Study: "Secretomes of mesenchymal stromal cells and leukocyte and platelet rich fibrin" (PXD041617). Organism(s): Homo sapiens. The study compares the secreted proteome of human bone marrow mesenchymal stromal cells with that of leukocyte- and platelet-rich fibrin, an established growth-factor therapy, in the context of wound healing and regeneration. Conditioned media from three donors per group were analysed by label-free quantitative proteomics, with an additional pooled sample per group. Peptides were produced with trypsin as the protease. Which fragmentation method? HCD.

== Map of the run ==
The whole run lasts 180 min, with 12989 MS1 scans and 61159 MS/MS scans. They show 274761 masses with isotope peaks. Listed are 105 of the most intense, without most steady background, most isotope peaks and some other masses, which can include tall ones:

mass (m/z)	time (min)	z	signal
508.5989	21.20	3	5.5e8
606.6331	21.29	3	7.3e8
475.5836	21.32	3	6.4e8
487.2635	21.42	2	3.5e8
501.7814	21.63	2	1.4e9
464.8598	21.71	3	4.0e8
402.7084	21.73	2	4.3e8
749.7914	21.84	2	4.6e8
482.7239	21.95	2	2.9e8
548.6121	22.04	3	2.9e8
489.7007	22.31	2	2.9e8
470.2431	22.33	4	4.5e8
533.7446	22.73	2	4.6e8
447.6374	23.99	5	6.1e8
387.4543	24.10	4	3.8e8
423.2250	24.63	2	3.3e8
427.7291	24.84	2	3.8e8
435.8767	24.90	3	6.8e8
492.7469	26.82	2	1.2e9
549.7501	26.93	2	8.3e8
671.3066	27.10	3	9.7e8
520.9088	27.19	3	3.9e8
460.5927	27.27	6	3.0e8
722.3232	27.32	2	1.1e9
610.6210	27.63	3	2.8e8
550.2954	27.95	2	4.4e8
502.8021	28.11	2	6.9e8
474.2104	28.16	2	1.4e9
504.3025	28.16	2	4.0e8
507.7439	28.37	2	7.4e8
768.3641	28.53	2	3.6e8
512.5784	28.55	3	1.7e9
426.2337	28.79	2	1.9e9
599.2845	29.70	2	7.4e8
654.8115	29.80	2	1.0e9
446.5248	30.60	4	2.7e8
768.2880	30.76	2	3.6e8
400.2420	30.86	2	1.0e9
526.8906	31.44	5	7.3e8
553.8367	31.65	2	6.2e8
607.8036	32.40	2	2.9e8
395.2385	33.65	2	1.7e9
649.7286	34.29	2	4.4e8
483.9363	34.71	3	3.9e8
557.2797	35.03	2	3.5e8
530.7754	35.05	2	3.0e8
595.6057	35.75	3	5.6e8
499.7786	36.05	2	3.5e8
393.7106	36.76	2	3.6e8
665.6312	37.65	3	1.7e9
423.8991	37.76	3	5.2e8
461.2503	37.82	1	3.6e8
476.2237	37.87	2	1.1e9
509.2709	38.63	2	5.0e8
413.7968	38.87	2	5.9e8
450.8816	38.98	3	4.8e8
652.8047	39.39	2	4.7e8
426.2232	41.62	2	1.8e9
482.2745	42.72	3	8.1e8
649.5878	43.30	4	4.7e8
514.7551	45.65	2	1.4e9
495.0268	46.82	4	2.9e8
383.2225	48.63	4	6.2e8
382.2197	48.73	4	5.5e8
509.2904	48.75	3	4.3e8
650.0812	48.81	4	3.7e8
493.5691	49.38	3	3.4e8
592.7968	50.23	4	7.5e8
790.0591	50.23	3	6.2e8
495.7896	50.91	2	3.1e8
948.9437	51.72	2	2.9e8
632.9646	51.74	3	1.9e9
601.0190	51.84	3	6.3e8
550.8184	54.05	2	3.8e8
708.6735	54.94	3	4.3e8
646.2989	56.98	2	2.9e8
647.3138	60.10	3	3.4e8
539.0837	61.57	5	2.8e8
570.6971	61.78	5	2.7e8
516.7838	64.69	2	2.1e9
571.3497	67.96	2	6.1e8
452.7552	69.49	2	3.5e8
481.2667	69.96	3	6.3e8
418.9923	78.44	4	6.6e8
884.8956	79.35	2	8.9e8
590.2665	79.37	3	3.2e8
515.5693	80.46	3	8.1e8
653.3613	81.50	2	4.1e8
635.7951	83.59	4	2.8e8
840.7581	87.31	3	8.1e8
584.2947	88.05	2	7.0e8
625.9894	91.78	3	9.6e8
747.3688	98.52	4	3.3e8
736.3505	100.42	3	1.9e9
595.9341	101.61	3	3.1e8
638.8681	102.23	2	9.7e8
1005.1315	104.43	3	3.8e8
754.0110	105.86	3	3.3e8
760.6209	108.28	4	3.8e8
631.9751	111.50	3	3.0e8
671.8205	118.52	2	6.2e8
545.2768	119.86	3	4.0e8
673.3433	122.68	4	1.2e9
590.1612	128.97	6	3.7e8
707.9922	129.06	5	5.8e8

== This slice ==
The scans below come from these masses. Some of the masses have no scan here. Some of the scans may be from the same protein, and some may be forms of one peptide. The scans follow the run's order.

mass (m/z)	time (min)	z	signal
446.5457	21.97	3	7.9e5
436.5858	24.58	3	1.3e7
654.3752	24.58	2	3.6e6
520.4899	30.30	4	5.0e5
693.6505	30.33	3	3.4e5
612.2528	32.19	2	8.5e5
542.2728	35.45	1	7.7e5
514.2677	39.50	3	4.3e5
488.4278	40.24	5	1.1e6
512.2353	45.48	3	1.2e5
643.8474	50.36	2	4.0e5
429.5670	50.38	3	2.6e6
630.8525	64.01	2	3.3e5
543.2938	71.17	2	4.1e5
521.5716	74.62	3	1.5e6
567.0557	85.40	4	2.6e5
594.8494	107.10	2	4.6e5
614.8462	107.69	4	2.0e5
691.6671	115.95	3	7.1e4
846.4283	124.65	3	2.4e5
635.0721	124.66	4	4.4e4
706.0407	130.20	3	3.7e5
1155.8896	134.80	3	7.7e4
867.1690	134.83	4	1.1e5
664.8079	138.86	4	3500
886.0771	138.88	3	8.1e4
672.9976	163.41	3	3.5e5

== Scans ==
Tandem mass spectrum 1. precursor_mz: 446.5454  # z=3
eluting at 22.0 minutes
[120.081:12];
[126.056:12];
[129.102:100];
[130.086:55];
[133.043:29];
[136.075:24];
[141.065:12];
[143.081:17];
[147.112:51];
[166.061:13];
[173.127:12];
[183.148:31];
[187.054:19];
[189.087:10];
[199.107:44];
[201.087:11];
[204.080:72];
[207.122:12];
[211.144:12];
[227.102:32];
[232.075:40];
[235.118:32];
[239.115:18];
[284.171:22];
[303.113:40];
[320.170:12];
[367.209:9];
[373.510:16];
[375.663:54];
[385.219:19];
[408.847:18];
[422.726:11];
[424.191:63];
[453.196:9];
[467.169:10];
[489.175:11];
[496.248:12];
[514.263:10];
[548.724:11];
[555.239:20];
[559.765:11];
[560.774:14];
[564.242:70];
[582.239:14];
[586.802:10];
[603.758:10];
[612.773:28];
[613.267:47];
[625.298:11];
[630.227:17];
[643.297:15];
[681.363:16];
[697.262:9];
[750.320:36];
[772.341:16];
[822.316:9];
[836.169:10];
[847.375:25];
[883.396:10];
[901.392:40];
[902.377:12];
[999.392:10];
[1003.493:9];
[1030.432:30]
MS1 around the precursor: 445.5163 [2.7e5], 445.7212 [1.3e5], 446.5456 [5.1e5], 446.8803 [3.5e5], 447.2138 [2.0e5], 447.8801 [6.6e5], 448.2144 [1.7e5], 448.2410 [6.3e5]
Putative peptide: LPPEEEEETHK, probability 99%
From: Trem-like transcript 1 protein (TREML1, Q86YW5)
Assignments:
y1 +K	147.112
y2 +H	284.171
y3 +T	385.219
y4 +E	514.263
y5 +E	643.297
y6 +E	772.341
y7 +E	901.392
y8 +E	1030.432
y9^2 +P	564.242
y10^2 +P	612.773
b2 +LP	211.144
y1-H2O	129.102
y1-NH3	130.086
y3-H2O	367.209
y4-H2O	496.248
y5-H2O	625.298
y9-H2O^2	555.239
y10-H2O^2	603.758
a2	183.148
internal PPEE	453.196
internal PPEEE	582.239

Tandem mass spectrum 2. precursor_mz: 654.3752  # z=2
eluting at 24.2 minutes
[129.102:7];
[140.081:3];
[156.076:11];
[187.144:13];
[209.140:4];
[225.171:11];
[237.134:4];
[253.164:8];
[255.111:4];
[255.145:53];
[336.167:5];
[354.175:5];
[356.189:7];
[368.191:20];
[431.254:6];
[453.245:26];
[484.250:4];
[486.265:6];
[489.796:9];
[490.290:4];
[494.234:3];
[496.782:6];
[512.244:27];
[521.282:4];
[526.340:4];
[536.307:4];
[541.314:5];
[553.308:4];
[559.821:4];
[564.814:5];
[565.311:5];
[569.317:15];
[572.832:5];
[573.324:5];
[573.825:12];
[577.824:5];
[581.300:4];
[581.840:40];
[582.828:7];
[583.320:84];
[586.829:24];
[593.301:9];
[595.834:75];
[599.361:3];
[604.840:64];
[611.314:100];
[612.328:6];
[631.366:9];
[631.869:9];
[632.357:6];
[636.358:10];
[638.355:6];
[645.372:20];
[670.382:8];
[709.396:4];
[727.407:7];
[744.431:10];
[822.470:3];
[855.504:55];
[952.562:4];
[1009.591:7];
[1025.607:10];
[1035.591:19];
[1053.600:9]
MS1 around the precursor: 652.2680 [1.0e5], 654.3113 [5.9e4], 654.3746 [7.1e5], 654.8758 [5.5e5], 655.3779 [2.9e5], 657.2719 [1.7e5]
Putative peptide: TIDRLAGKPTHV, probability 99%
From: Isoform 1 of Immunoglobulin heavy constant alpha 1 (IGHA1, P01876-1) (or a close relative)
Assignments:
y2 +HV	255.145
y3 +T	356.189
y4 +P	453.245
y6 +GK	638.355
y7 +A	709.396
y8 +L	822.470
y9^2 +R	489.796
b4	486.265
b5 +L	599.361
b6 +A	670.382
b7 +G	727.407
b8 +K	855.504
b9 +P	952.562
b10 +T	1053.600
b11^2 +H	595.834
y2-H2O	237.134
b10-H2O	1035.591
b11-H2O^2	586.829
a2	187.144
a10	1025.607
precursor-H2O^2	645.372
internal PTH	336.167

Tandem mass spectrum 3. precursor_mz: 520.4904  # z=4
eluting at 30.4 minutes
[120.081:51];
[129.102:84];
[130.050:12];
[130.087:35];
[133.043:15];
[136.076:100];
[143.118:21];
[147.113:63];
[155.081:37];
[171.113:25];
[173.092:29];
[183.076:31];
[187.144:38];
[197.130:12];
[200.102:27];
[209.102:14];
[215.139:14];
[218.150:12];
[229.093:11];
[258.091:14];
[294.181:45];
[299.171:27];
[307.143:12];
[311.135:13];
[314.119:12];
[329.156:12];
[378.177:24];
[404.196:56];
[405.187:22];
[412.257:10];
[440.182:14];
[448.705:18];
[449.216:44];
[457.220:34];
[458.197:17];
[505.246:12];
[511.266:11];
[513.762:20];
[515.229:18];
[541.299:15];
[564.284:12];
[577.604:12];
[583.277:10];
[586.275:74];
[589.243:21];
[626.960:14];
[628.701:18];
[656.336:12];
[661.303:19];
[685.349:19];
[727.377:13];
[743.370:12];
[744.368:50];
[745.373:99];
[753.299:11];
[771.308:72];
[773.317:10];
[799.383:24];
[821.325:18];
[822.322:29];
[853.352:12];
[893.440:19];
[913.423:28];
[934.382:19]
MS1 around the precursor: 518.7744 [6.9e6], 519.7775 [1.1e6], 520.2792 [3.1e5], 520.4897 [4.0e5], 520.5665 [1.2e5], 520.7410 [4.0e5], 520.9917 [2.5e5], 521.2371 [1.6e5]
Putative peptide: EAMERGDYTLNNVHAC(+57.02)AK, probability 99%
From: Complement component C8 beta chain (C8B, P07358)
Assignments:
y1 +K	147.113
y2 +A	218.150
y3 +C(+57.02)	378.177
y4 +A	449.216
y5 +H	586.275
y6 +V	685.349
y7 +N	799.383
y8 +N	913.423
y8^2	457.220
y9^2 +L	513.762
y10^2 +T	564.284
y15^3	583.277
y16^3 +M	626.960
y1-H2O	129.102
y1-NH3	130.087
y8-NH3^2	448.705
y9-NH3^2	505.246
b2-H2O	183.076
b3-H2O	314.119
b7-H2O	771.308
b8-H2O	934.382
a2	173.092
internal TL-CO	187.144
internal TL-H2O	197.130
internal HA	209.102
internal TL	215.139
internal NN	229.093
internal RGD	329.156
internal ERGD	458.197
immonium C(cam)	133.043
immonium Y	136.076

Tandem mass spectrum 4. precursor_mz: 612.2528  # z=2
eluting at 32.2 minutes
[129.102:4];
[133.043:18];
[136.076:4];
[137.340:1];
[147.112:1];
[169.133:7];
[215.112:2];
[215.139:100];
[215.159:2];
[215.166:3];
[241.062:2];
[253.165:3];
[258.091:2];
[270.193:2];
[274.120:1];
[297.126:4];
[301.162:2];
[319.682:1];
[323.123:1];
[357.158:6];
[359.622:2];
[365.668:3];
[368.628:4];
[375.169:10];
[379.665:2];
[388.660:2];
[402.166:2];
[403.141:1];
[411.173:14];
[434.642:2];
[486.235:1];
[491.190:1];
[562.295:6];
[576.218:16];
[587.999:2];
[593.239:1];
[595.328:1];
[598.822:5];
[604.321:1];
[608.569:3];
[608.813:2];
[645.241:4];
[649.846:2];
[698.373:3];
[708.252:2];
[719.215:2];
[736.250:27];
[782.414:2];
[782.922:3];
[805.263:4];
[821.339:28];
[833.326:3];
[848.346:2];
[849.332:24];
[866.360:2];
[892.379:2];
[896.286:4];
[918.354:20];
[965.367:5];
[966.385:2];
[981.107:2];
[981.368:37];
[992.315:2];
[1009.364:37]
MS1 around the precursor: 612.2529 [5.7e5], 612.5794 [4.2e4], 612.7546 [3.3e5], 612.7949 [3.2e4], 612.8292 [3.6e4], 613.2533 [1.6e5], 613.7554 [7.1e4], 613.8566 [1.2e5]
Putative peptide: GSRC(+57.02)DC(+57.02)IC(+57.02)PV, probability 99%
From: Complement component C8 beta chain (C8B, P07358)
Assignments:
y2 +PV	215.139
y3 +C(+57.02)	375.169
b3 +GSR	301.162
b5 +C(+57.02)D	576.218
b6 +C(+57.02)	736.250
b6^2	368.628
b7 +I	849.332
b8 +C(+57.02)	1009.364
y3-H2O	357.158
b6-H2O^2	359.622
a6	708.252
a7	821.339
a8	981.368
internal C(+57.02)P	258.091
internal C(+57.02)I	274.120
immonium C(cam)	133.043

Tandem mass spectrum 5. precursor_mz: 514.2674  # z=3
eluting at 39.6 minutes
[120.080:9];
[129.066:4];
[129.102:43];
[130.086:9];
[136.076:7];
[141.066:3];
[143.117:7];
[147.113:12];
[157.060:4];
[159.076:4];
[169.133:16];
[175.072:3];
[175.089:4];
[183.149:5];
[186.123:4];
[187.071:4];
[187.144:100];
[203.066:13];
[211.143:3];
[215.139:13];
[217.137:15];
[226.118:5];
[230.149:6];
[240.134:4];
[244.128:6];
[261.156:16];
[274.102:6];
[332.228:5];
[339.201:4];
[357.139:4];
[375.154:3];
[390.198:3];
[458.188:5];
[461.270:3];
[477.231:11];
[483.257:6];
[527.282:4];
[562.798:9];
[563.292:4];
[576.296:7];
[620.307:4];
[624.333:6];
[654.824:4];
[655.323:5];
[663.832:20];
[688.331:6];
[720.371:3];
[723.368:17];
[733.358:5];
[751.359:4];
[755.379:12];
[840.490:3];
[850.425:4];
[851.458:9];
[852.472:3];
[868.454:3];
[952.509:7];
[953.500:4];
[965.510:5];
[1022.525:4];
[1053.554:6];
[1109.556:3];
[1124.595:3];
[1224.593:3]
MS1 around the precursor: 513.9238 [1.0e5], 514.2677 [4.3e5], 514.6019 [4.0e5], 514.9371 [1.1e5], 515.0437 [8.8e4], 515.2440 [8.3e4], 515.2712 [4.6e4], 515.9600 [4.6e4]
Putative peptide: TLSDATTKFVSENK, probability 99%
From: CYFIP-related Rac1 interactor B (CYRIB, Q9NUQ9)
Assignments:
y1 +K	147.113
y2 +N	261.156
y3 +E	390.198
y4 +S	477.231
y5 +V	576.296
y6 +F	723.368
y7 +K	851.458
y8 +T	952.509
y9 +T	1053.554
y9^2	527.282
y10 +A	1124.595
y10^2	562.798
y11^2 +D	620.307
y12^2 +S	663.832
y13^2 +L	720.371
b2 +TL	215.139
b9^2	483.257
y1-H2O	129.102
y1-NH3	130.086
y2-NH3	244.128
y12-H2O^2	654.824
y12-NH3^2	655.323
a2	187.144
internal DA-CO	159.076
internal SD-CO	175.072
internal DA	187.071
internal SD	203.066
internal TK	230.149
internal SDA	274.102
internal SDAT	375.154
immonium F	120.080

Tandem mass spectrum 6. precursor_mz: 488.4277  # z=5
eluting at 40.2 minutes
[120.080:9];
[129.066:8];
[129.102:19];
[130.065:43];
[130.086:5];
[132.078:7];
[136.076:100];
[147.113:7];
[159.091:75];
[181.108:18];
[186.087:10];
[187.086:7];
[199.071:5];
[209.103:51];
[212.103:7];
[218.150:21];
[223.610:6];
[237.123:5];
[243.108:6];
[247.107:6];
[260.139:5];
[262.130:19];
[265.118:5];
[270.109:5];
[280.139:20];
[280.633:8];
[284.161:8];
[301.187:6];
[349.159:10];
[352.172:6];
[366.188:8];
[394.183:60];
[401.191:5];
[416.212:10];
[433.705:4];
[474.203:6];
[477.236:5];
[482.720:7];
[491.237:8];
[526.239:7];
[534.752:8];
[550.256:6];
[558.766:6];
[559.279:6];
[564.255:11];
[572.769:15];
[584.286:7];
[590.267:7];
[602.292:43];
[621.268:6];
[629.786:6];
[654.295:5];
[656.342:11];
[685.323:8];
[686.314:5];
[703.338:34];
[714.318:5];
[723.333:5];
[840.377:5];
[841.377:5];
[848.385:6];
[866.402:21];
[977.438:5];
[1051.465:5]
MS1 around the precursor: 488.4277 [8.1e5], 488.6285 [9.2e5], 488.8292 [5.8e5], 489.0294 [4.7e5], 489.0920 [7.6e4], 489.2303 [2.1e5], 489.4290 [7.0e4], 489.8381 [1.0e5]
Putative peptide: unknown

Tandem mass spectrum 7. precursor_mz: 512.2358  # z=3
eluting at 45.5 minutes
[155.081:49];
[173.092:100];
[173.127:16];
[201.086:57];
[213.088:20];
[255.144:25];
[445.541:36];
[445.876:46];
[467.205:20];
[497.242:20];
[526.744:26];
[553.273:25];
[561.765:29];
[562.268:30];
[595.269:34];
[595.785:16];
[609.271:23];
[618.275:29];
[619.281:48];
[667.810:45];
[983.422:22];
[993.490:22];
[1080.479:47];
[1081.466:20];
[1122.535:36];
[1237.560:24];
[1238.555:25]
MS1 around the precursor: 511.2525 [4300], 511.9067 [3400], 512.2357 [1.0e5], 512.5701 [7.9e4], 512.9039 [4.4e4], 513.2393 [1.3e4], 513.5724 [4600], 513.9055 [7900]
Putative peptide: AEPDESNARYFHV, probability 90%
From: Ubiquitin-conjugating enzyme E2 N (UBE2N, P61088) (or a close relative)
Assignments:
y2 +HV	255.144
y8	993.490
y8^2	497.242
y9 +E	1122.535
y9^2	561.765
y10 +D	1237.560
y10^2	619.281
y11^2 +P	667.810
y11^3	445.541
b2 +AE	201.086
a2	173.092
internal PD	213.088
y11^3 iso1	445.876
y9^2 iso1	562.268
y10 iso1	1238.555

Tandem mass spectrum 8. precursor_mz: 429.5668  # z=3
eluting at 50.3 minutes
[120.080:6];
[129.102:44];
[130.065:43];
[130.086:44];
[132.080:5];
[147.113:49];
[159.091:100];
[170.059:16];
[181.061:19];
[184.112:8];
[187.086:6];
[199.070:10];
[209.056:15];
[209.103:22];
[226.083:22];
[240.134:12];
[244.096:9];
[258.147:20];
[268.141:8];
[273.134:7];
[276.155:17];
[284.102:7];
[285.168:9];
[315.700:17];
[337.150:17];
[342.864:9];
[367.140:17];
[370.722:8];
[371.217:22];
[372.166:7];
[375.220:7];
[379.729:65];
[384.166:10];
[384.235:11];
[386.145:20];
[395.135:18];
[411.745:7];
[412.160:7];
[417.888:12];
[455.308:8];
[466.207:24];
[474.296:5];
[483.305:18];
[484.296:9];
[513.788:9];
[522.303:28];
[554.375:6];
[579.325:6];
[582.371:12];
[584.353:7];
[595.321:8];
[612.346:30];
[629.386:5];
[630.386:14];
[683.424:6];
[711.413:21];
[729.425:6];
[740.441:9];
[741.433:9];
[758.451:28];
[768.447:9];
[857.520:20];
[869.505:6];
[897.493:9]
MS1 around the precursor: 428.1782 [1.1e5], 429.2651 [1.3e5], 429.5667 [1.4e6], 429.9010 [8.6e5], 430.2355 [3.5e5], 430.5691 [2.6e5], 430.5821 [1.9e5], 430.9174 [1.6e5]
Putative peptide: ENWVQRVVEK, probability 99%
From: Interleukin-8 (CXCL8, P10145)
Assignments:
y1 +K	147.113
y2 +E	276.155
y3 +V	375.220
y4 +V	474.296
y5^2 +R	315.700
y6 +Q	758.451
y6^2	379.729
y7 +V	857.520
y8^2 +W	522.303
y9^2 +N	579.325
b2 +EN	244.096
y1-H2O	129.102
y1-NH3	130.086
y2-H2O	258.147
y6-H2O	740.441
y6-H2O^2	370.722
y6-NH3^2	371.217
y8-NH3^2	513.788
b2-H2O	226.083
b3-H2O	412.160
internal QR	285.168
internal VQR	384.235
internal VQRV	483.305
immonium W	159.091

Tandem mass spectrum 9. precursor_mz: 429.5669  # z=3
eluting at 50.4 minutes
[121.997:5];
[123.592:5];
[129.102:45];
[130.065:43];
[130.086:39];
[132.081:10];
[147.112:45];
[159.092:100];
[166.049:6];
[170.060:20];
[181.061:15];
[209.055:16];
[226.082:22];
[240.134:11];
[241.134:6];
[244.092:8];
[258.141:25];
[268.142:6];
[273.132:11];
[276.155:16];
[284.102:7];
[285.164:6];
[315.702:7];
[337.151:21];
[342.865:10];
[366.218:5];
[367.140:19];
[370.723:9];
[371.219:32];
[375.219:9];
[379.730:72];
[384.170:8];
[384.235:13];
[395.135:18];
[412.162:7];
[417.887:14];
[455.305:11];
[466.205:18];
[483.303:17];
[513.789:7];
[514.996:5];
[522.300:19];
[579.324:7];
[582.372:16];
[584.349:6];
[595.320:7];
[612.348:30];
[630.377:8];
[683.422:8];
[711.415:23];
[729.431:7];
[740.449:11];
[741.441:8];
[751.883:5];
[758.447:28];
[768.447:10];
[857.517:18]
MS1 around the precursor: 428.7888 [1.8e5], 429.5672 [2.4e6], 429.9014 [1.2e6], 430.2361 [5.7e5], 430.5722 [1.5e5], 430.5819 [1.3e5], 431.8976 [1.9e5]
Same precursor as scan 8 and at about the same time. Recurring here: scan 8's y2, y3, y5^2, y6, y6^2, y7, y8^2 and y9^2.
Putative peptide: ENWVQRVVEK, probability 99%
From: Interleukin-8 (CXCL8, P10145)
Assignments:
y1 +K	147.112
y2 +E	276.155
y3 +V	375.219
y5^2 +RV	315.702
y6 +Q	758.447
y6^2	379.730
y7 +V	857.517
y8^2 +W	522.300
y9^2 +N	579.324
b2 +EN	244.092
y1-H2O	129.102
y1-NH3	130.086
y2-H2O	258.141
y6-H2O	740.449
y6-H2O^2	370.723
y6-NH3^2	371.219
y8-NH3^2	513.789
b2-H2O	226.082
b3-H2O	412.162
internal QR	285.164
internal VQR	384.235
internal VQRV	483.303
immonium W	159.092

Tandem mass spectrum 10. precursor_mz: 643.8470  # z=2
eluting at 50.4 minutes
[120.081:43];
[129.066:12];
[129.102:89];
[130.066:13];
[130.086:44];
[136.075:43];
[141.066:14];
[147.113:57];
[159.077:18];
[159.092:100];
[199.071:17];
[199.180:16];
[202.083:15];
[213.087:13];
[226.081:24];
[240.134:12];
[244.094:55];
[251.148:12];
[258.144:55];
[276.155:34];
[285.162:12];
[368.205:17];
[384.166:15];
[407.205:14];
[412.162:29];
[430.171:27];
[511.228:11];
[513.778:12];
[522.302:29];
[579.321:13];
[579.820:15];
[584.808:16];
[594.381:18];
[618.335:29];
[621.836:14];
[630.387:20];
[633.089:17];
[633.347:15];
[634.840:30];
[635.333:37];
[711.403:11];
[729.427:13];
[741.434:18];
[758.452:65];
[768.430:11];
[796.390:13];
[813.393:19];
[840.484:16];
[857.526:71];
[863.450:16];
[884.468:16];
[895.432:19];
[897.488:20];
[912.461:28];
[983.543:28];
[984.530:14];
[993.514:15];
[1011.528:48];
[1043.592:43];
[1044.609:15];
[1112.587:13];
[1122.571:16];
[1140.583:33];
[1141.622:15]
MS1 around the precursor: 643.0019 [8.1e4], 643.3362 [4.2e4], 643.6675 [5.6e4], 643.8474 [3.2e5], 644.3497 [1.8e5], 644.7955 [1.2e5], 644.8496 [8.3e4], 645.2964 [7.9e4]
The same neutral mass as scan 9, at another charge and at about the same time. Recurring here: scan 9's b2, y1, y2, y6, y7, y8^2 and y9^2.
Putative peptide: ENWVQRVVEK, probability 99%
From: Interleukin-8 (CXCL8, P10145)
Assignments:
y1 +K	147.113
y2 +E	276.155
y5 +RVV	630.387
y6 +Q	758.452
y7 +V	857.526
y8 +W	1043.592
y8^2	522.302
y9^2 +N	579.321
b2 +EN	244.094
b3 +W	430.171
b6 +VQR	813.393
b6^2	407.205
b7 +V	912.461
b8 +V	1011.528
b9 +E	1140.583
y1-H2O	129.102
y1-NH3	130.086
y2-H2O	258.144
y6-NH3	741.434
y7-NH3	840.484
b2-H2O	226.081
b3-H2O	412.162
b4-H2O	511.228
b7-NH3	895.432
b8-H2O	993.514
b9-H2O	1122.571
a7	884.468
a8	983.543
a9	1112.587
precursor-H2O^2	634.840
precursor-NH3^2	635.333
immonium W	159.092
y9^2 iso1	579.820

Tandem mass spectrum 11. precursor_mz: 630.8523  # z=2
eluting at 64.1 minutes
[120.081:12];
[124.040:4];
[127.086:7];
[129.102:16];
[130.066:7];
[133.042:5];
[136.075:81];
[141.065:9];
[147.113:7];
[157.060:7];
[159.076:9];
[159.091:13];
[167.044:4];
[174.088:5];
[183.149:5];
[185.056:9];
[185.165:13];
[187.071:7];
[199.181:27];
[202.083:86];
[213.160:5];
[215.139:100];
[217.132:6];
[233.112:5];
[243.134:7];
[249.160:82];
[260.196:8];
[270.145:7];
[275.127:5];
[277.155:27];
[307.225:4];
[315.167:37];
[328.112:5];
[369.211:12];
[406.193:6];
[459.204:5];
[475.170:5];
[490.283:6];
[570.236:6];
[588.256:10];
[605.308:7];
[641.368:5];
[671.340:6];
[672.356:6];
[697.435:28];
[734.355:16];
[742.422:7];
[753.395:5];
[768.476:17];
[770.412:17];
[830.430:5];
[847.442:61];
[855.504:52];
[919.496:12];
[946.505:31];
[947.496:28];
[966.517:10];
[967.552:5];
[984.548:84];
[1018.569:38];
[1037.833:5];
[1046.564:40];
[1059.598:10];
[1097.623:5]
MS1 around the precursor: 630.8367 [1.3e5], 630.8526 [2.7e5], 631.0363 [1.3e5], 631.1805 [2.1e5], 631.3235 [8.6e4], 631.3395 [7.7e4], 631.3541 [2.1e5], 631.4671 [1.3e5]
Putative peptide: YLESAGARVVPV, probability 99%
From: Gamma-glutamyl hydrolase (GGH, Q92820)
Assignments:
y2 +PV	215.139
y7	697.435
y8 +A	768.476
y9 +S	855.504
y10 +E	984.548
y11 +L	1097.623
b2 +YL	277.155
b3 +E	406.193
b9	947.496
b10 +V	1046.564
a2	249.160
a9	919.496
a10	1018.569
internal SA-H2O	141.065
internal SA	159.076
internal LE	243.134
immonium Y	136.075

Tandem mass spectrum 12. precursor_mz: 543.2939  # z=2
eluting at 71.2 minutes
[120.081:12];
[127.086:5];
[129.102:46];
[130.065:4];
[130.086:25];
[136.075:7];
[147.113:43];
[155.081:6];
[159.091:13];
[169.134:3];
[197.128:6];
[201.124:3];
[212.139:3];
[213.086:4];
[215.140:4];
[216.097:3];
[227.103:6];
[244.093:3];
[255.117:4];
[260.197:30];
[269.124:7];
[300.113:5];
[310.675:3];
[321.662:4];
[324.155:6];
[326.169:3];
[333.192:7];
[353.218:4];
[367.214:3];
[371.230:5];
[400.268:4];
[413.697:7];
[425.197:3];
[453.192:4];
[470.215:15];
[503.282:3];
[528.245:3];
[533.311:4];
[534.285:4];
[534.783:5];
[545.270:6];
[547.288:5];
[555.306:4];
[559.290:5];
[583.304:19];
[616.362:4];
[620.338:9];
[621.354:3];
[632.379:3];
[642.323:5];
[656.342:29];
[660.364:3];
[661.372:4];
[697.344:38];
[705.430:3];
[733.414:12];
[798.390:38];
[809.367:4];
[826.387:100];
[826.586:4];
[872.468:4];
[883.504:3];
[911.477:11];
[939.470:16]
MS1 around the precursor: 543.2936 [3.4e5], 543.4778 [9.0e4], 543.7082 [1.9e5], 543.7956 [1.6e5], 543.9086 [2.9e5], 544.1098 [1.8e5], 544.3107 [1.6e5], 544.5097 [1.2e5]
Putative peptide: C(+39.99)RGILNEIK, probability 70% or anything else, probability 30%
From: Complement component C8 beta chain (C8B, P07358), if the peptide is right
Assignments:
y1 +K	147.113
y2 +I	260.197
y4 +NE	503.282
y5 +L	616.362
b2 +C(+39.99)R	300.113
b4 +GI	470.215
b5 +L	583.304
b6 +N	697.344
b7 +E	826.387
b7^2	413.697
b8 +I	939.470
y1-H2O	129.102
y1-NH3	130.086
y3-H2O	371.230
b4-NH3	453.192
b7-NH3	809.367
a5	555.306
a7	798.390
a8	911.477
precursor-H2O^2	534.285
precursor-NH3^2	534.783
internal NE-CO	216.097
internal NE	244.093

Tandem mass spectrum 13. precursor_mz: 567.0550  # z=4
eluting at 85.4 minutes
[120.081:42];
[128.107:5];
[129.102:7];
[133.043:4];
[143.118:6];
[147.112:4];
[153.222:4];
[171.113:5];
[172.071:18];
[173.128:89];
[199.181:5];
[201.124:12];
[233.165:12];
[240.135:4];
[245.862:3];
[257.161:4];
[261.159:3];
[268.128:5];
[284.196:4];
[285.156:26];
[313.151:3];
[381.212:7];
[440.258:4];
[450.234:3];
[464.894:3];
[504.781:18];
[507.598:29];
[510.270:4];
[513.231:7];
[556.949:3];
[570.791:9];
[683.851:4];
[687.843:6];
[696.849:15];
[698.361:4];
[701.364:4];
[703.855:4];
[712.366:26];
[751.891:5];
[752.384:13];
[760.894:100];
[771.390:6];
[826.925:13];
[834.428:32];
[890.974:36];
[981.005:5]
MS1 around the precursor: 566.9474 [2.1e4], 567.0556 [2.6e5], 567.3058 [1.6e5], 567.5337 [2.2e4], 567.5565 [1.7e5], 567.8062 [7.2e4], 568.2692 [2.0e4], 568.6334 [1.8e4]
Putative peptide: SINGILFPGGSVDLRRSDYAK, probability 90%
From: Gamma-glutamyl hydrolase (GGH, Q92820)
Assignments:
y1 +K	147.112
y3 +YA	381.212
y8^2	504.781
y12^2	683.851
y13^2 +G	712.366
y14^2 +P	760.894
y14^3	507.598
y15^2 +F	834.428
y16^2 +L	890.974
b2 +SI	201.124
y1-H2O	129.102
y13-NH3^2	703.855
y14-H2O^2	751.891
y14-NH3^2	752.384
a2	173.128
internal GI-CO	143.118
internal GI	171.113
internal NG	172.071
internal LF-CO	233.165
internal LF	261.159
internal GIL	284.196
internal ING	285.156
internal PGGSVD	513.231
immonium F	120.081

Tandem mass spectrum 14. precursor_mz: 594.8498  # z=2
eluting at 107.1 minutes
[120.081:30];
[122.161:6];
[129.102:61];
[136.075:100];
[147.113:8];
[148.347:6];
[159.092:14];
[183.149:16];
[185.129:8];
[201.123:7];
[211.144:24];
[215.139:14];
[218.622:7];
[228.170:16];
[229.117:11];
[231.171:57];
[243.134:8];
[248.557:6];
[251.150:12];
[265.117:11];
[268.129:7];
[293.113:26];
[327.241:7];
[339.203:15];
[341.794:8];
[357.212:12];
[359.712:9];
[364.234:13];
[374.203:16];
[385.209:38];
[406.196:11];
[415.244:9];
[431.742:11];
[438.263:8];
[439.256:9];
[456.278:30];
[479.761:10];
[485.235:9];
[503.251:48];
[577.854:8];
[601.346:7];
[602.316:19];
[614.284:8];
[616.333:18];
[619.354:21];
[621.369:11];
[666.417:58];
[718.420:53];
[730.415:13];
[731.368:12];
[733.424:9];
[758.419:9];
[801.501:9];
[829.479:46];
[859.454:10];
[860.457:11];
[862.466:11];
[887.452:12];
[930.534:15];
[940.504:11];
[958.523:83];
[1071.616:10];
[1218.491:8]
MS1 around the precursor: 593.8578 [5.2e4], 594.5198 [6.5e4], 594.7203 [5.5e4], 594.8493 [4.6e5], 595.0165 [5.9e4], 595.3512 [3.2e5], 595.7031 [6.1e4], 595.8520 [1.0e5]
Putative peptide: VKVEPLYELV, probability 98%
From: Complement component C8 beta chain (C8B, P07358)
Assignments:
y2 +LV	231.171
y6	733.424
y7 +E	862.466
b2 +VK	228.170
b3 +V	327.241
b4 +E	456.278
b6 +PL	666.417
b7 +Y	829.479
b7^2	415.244
b8 +E	958.523
b8^2	479.761
b9 +L	1071.616
b2-NH3	211.144
b4-H2O	438.263
b4-NH3	439.256
b8-H2O	940.504
a8	930.534
internal VE-CO	201.123
internal EL-CO	215.139
internal VE	229.117
internal EL	243.134
internal YE-CO	265.117
internal YE	293.113
internal KVE-H2O	339.203
internal KVE	357.212
internal LYE	406.196
internal EPLY	503.251
internal PLYEL	616.333
immonium Y	136.075

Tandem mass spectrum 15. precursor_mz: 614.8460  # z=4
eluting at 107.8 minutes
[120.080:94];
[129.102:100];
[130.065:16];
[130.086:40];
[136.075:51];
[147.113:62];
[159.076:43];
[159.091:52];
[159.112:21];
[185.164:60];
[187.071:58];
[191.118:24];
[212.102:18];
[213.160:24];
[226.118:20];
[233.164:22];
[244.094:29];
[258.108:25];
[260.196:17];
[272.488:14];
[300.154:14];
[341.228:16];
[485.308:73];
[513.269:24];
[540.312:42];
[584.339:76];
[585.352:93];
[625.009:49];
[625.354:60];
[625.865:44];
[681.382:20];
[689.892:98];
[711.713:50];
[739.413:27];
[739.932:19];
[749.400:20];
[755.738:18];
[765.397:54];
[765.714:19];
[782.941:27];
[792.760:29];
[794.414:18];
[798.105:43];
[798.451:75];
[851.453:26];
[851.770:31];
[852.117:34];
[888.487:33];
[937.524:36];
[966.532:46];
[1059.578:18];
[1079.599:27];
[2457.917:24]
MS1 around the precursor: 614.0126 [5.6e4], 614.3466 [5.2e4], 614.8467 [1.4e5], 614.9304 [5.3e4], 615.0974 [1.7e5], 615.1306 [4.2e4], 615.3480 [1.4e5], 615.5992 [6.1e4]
Putative peptide: VLKDQPPNSVEGLLNALRYTTK, probability 90%
From: CYFIP-related Rac1 interactor B (CYRIB, Q9NUQ9)
Assignments:
y1 +K	147.113
y8	966.532
y9^2 +L	540.312
y11^2 +GL	625.354
y12^2 +E	689.892
y13^2 +V	739.413
y14^2 +S	782.941
y16^2 +PN	888.487
y17^3 +P	625.009
b2 +VL	213.160
b5 +KDQ	584.339
b6 +P	681.382
y1-H2O	129.102
y1-NH3	130.086
b15-NH3^2	794.414
a2	185.164
internal EGL	300.154
internal ALR	341.228
immonium Y	136.075

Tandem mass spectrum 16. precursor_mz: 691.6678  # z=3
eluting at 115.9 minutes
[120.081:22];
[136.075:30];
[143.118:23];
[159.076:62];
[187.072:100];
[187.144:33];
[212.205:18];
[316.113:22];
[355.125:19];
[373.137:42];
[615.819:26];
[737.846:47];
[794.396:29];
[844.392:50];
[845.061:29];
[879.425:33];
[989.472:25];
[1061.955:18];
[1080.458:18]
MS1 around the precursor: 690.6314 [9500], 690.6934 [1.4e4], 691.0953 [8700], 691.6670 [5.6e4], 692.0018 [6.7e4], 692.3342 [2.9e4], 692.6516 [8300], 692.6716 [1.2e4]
Putative peptide: DAEGILEDLQSYRGAGHEI, probability 90%
From: CYFIP-related Rac1 interactor B (CYRIB, Q9NUQ9)
Assignments:
y9	989.472
y11^2 +LQ	615.819
y13^2 +ED	737.846
y14^2 +L	794.396
b2 +DA	187.072
b3 +E	316.113
b4 +G	373.137
b4-H2O	355.125
a2	159.076
immonium Y	136.075

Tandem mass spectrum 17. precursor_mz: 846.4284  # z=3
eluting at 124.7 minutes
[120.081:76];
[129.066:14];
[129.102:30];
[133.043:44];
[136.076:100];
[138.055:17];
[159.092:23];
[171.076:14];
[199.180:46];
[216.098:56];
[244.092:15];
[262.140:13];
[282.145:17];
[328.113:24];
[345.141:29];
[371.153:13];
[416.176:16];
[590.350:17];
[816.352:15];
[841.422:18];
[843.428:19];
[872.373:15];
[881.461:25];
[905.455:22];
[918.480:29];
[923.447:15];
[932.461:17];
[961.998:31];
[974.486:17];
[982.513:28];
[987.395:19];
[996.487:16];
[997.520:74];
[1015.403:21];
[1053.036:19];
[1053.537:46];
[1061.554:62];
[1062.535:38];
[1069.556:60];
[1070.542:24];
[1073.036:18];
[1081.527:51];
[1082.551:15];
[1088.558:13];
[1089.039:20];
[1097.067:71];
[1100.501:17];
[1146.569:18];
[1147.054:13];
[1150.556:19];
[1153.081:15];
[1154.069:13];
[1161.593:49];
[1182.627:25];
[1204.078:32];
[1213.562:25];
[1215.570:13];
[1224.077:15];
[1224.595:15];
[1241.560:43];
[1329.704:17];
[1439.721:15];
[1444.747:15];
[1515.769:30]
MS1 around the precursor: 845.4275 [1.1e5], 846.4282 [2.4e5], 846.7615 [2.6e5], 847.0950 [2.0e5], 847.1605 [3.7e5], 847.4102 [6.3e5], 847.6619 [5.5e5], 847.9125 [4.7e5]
Putative peptide: TNEAQAIETARAWTRLYAMNNI, probability 90%
From: Ubiquitin-conjugating enzyme E2 N (UBE2N, P61088)
Assignments:
y15^2	905.455
y16^2 +I	961.998
y17^2 +A	997.520
y18^2 +Q	1061.554
y19^2 +A	1097.067
y20^2 +E	1161.593
b2 +TN	216.098
b3 +E	345.141
b4 +A	416.176
b20^2	1146.569
y18-NH3^2	1053.036
y19-NH3^2	1088.558
y20-NH3^2	1153.081
b3-NH3	328.113
b15-H2O^2	841.422
immonium Y	136.076
immonium W	159.092
y18-NH3^2 iso1	1053.537

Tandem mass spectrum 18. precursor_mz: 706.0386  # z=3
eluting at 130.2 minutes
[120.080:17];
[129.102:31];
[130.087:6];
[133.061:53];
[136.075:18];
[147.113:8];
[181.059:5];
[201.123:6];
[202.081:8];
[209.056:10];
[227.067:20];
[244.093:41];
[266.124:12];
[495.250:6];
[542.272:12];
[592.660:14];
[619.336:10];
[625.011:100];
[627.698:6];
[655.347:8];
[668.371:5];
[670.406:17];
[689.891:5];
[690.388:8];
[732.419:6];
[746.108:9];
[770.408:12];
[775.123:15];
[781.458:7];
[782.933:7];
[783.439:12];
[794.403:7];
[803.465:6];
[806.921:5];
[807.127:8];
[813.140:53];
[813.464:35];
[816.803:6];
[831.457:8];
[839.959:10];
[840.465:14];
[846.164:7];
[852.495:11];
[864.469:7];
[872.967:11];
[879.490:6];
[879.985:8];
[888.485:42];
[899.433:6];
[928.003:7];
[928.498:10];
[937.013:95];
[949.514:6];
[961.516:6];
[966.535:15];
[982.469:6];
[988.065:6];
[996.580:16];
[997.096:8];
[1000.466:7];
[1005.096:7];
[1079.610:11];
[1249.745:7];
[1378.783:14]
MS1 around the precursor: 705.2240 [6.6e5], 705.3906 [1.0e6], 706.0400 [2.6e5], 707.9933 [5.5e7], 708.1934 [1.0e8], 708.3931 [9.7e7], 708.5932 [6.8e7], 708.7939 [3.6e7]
Relative to scan 15, the neutral mass is about 340.26 Da lighter. The peaks in common include scan 15's y1, y8, y12^2, y14^2, y16^2 and y17^3.
Putative peptide: DQPPNSVEGLLNALRYTTK, probability 99%
From: CYFIP-related Rac1 interactor B (CYRIB, Q9NUQ9)
Assignments:
y1 +K	147.113
y5	668.371
y6 +L	781.458
y7 +A	852.495
y8 +N	966.535
y9 +L	1079.610
y11 +GL	1249.745
y12 +E	1378.783
y12^2	689.891
y14^2 +SV	782.933
y15^2 +N	839.959
y16^2 +P	888.485
y16^3	592.660
y17^2 +P	937.013
y17^3	625.011
b2 +DQ	244.093
y1-H2O	129.102
y1-NH3	130.087
y4-NH3	495.250
y8-NH3	949.514
y15-NH3^2	831.457
y16-H2O^2	879.490
y16-NH3^2	879.985
y17-H2O^2	928.003
y17-NH3^2	928.498
b2-NH3	227.067
b15-NH3^2	794.403
immonium Y	136.075
y12^2 iso1	690.388
y14^2 iso1	783.439
y15^2 iso1	840.465

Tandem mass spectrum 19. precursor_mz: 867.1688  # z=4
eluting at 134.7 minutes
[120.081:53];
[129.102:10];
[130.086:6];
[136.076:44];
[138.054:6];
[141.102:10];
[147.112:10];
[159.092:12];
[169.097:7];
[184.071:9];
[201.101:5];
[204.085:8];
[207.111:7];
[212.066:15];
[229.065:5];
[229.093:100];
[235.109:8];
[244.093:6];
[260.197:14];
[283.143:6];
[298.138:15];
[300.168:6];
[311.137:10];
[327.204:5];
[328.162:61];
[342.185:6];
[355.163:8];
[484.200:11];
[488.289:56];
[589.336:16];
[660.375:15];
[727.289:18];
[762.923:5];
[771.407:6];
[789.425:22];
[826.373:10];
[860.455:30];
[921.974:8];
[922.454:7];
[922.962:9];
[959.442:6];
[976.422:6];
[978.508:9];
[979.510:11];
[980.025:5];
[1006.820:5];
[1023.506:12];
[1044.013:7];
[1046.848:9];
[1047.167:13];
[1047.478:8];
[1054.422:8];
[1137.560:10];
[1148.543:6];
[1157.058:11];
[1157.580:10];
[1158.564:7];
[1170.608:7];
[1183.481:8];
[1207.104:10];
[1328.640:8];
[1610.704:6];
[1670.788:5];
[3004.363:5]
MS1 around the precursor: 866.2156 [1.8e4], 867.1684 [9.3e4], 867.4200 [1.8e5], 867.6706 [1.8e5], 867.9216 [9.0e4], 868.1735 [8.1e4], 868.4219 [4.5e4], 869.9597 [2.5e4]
Putative peptide: NNVPAEGENEVNNELANRMSLFYAEATPMLK, probability 90%
From: CYFIP-related Rac1 interactor B (CYRIB, Q9NUQ9)
Assignments:
y1 +K	147.112
y2 +L	260.197
y4 +PM	488.289
y5 +T	589.336
y6 +A	660.375
y7 +E	789.425
y8 +A	860.455
y9 +Y	1023.506
y10 +F	1170.608
y16^2	921.974
y17^2 +L	978.508
y20^2 +NNE	1157.058
y28^3	1046.848
b2 +NN	229.093
b3 +V	328.162
b21^2	1148.543
y1-H2O	129.102
y1-NH3	130.086
y7-H2O	771.407
b2-NH3	212.066
b3-NH3	311.137
a2	201.101
a3	300.168
internal PA-CO	141.102
internal PA	169.097
internal YA-CO	207.111
internal YA	235.109
internal EN	244.093
internal PAE	298.138
internal PML	342.185
internal PAEG	355.163
internal PAEGE	484.200
immonium F	120.081
immonium Y	136.076

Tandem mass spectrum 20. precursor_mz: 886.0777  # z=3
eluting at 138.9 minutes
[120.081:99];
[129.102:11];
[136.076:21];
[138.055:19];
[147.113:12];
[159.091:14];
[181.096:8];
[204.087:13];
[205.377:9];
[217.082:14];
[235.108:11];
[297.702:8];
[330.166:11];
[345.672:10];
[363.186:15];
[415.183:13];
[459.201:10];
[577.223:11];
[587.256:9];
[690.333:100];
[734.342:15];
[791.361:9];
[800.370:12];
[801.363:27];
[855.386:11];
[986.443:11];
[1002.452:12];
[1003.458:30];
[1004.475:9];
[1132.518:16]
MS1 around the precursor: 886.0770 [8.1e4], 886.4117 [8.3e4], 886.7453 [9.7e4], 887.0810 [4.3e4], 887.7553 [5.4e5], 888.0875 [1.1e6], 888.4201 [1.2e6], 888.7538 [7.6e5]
Putative peptide: TDLEQGPNFFLDFENAQPTESEK, probability 99%
From: CYFIP-related Rac1 interactor B (CYRIB, Q9NUQ9)
Assignments:
y1 +K	147.113
y3 +SE	363.186
y6 +PTE	690.333
y6^2	345.672
y9 +NAQ	1003.458
y10 +E	1132.518
b2 +TD	217.082
b3 +L	330.166
b4 +E	459.201
b5 +Q	587.256
b8 +GPN	855.386
b9 +F	1002.452
y1-H2O	129.102
y7-H2O	800.370
y7-NH3	801.363
y9-NH3	986.443
internal PTES	415.183
immonium F	120.081

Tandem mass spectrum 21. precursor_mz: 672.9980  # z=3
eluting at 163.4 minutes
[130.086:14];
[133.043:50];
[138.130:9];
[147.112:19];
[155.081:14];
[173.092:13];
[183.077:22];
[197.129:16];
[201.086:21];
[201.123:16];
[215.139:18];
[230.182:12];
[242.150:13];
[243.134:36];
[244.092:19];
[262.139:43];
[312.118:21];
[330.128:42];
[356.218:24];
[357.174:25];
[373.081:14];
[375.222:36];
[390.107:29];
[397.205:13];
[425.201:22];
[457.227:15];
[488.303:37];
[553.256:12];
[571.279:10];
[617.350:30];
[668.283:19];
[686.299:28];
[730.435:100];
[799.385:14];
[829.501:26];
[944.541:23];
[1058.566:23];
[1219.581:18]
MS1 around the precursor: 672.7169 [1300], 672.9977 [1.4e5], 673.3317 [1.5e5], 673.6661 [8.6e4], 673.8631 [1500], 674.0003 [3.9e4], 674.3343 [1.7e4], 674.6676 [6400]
Putative peptide: EAELQDIC(+57.02)NDVLELLDK, probability 99%
From: 14-3-3 protein beta/alpha (YWHAB, P31946)
Assignments:
y1 +K	147.112
y2 +D	262.139
y3 +L	375.222
y4 +L	488.303
y5 +E	617.350
y6 +L	730.435
y7 +V	829.501
y8 +D	944.541
y9 +N	1058.566
b2 +EA	201.086
b3 +E	330.128
b5 +LQ	571.279
b6 +D	686.299
b7 +I	799.385
y1-NH3	130.086
b2-H2O	183.077
b3-H2O	312.118
b4-H2O	425.201
b5-H2O	553.256
b6-H2O	668.283
a2	173.092
internal EL-CO	215.139
internal LQ	242.150
internal EL	243.134
internal QD	244.092
internal LEL	356.218
internal LQD	357.174
internal C(+57.02)ND	390.107
internal DVLE	457.227
immonium C(cam)	133.043

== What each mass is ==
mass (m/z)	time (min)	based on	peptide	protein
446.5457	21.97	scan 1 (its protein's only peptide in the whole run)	LPPEEEEETHK	TREML1 (rests on one peptide)
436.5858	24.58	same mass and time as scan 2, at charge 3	TIDRLAGKPTHV	IGHA1 (or a close relative)
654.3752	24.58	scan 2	TIDRLAGKPTHV	IGHA1 (or a close relative)
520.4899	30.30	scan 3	EAMERGDYTLNNVHAC(+57.02)AK	C8B
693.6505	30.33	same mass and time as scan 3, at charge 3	EAMERGDYTLNNVHAC(+57.02)AK	C8B
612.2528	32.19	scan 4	GSRC(+57.02)DC(+57.02)IC(+57.02)PV	C8B
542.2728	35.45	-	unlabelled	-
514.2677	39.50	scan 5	TLSDATTKFVSENK	CYRIB
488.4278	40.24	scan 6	unlabelled	-
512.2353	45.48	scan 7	AEPDESNARYFHV	UBE2N (or a close relative)
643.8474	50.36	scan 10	ENWVQRVVEK	CXCL8
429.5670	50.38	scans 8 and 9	ENWVQRVVEK	CXCL8
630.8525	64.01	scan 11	YLESAGARVVPV	GGH
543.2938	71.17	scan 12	C(+39.99)RGILNEIK (uncertain)	C8B, if the peptide is right
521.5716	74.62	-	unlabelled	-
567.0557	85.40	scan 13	SINGILFPGGSVDLRRSDYAK	GGH
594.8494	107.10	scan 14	VKVEPLYELV	C8B
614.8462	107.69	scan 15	VLKDQPPNSVEGLLNALRYTTK	CYRIB
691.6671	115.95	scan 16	DAEGILEDLQSYRGAGHEI	CYRIB
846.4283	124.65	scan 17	TNEAQAIETARAWTRLYAMNNI	UBE2N
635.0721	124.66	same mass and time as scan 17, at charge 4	TNEAQAIETARAWTRLYAMNNI	UBE2N
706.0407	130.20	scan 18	DQPPNSVEGLLNALRYTTK	CYRIB
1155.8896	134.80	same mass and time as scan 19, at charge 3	NNVPAEGENEVNNELANRMSLFYAEATPMLK	CYRIB
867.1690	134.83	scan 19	NNVPAEGENEVNNELANRMSLFYAEATPMLK	CYRIB
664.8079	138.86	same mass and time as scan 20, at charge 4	TDLEQGPNFFLDFENAQPTESEK	CYRIB
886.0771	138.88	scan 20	TDLEQGPNFFLDFENAQPTESEK	CYRIB
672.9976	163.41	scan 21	EAELQDIC(+57.02)NDVLELLDK	YWHAB

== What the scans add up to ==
- Scans 3, 4 and 14: 3 peptides of Complement component C8 beta chain (C8B, P07358). These scans cover residues 363-380, 465-474 and 518-527 of its 591 residues. Scan 12 may belong here too.
- Scans 5, 15, 16, 18, 19 and 20: 6 peptides of CYFIP-related Rac1 interactor B (CYRIB, Q9NUQ9). These scans cover residues 11-33, 45-63, 169-213 and 287-308 of its 324 residues.
- Scans 7 and 17: 2 peptides of Ubiquitin-conjugating enzyme E2 N (UBE2N, P61088). These scans cover residues 25-37 and 131-152 of its 152 residues. 1 of the peptides could also come from a close relative.
- Scans 11 and 13: 2 peptides of Gamma-glutamyl hydrolase (GGH, Q92820). These scans cover residues 63-74 and 89-109 of its 318 residues.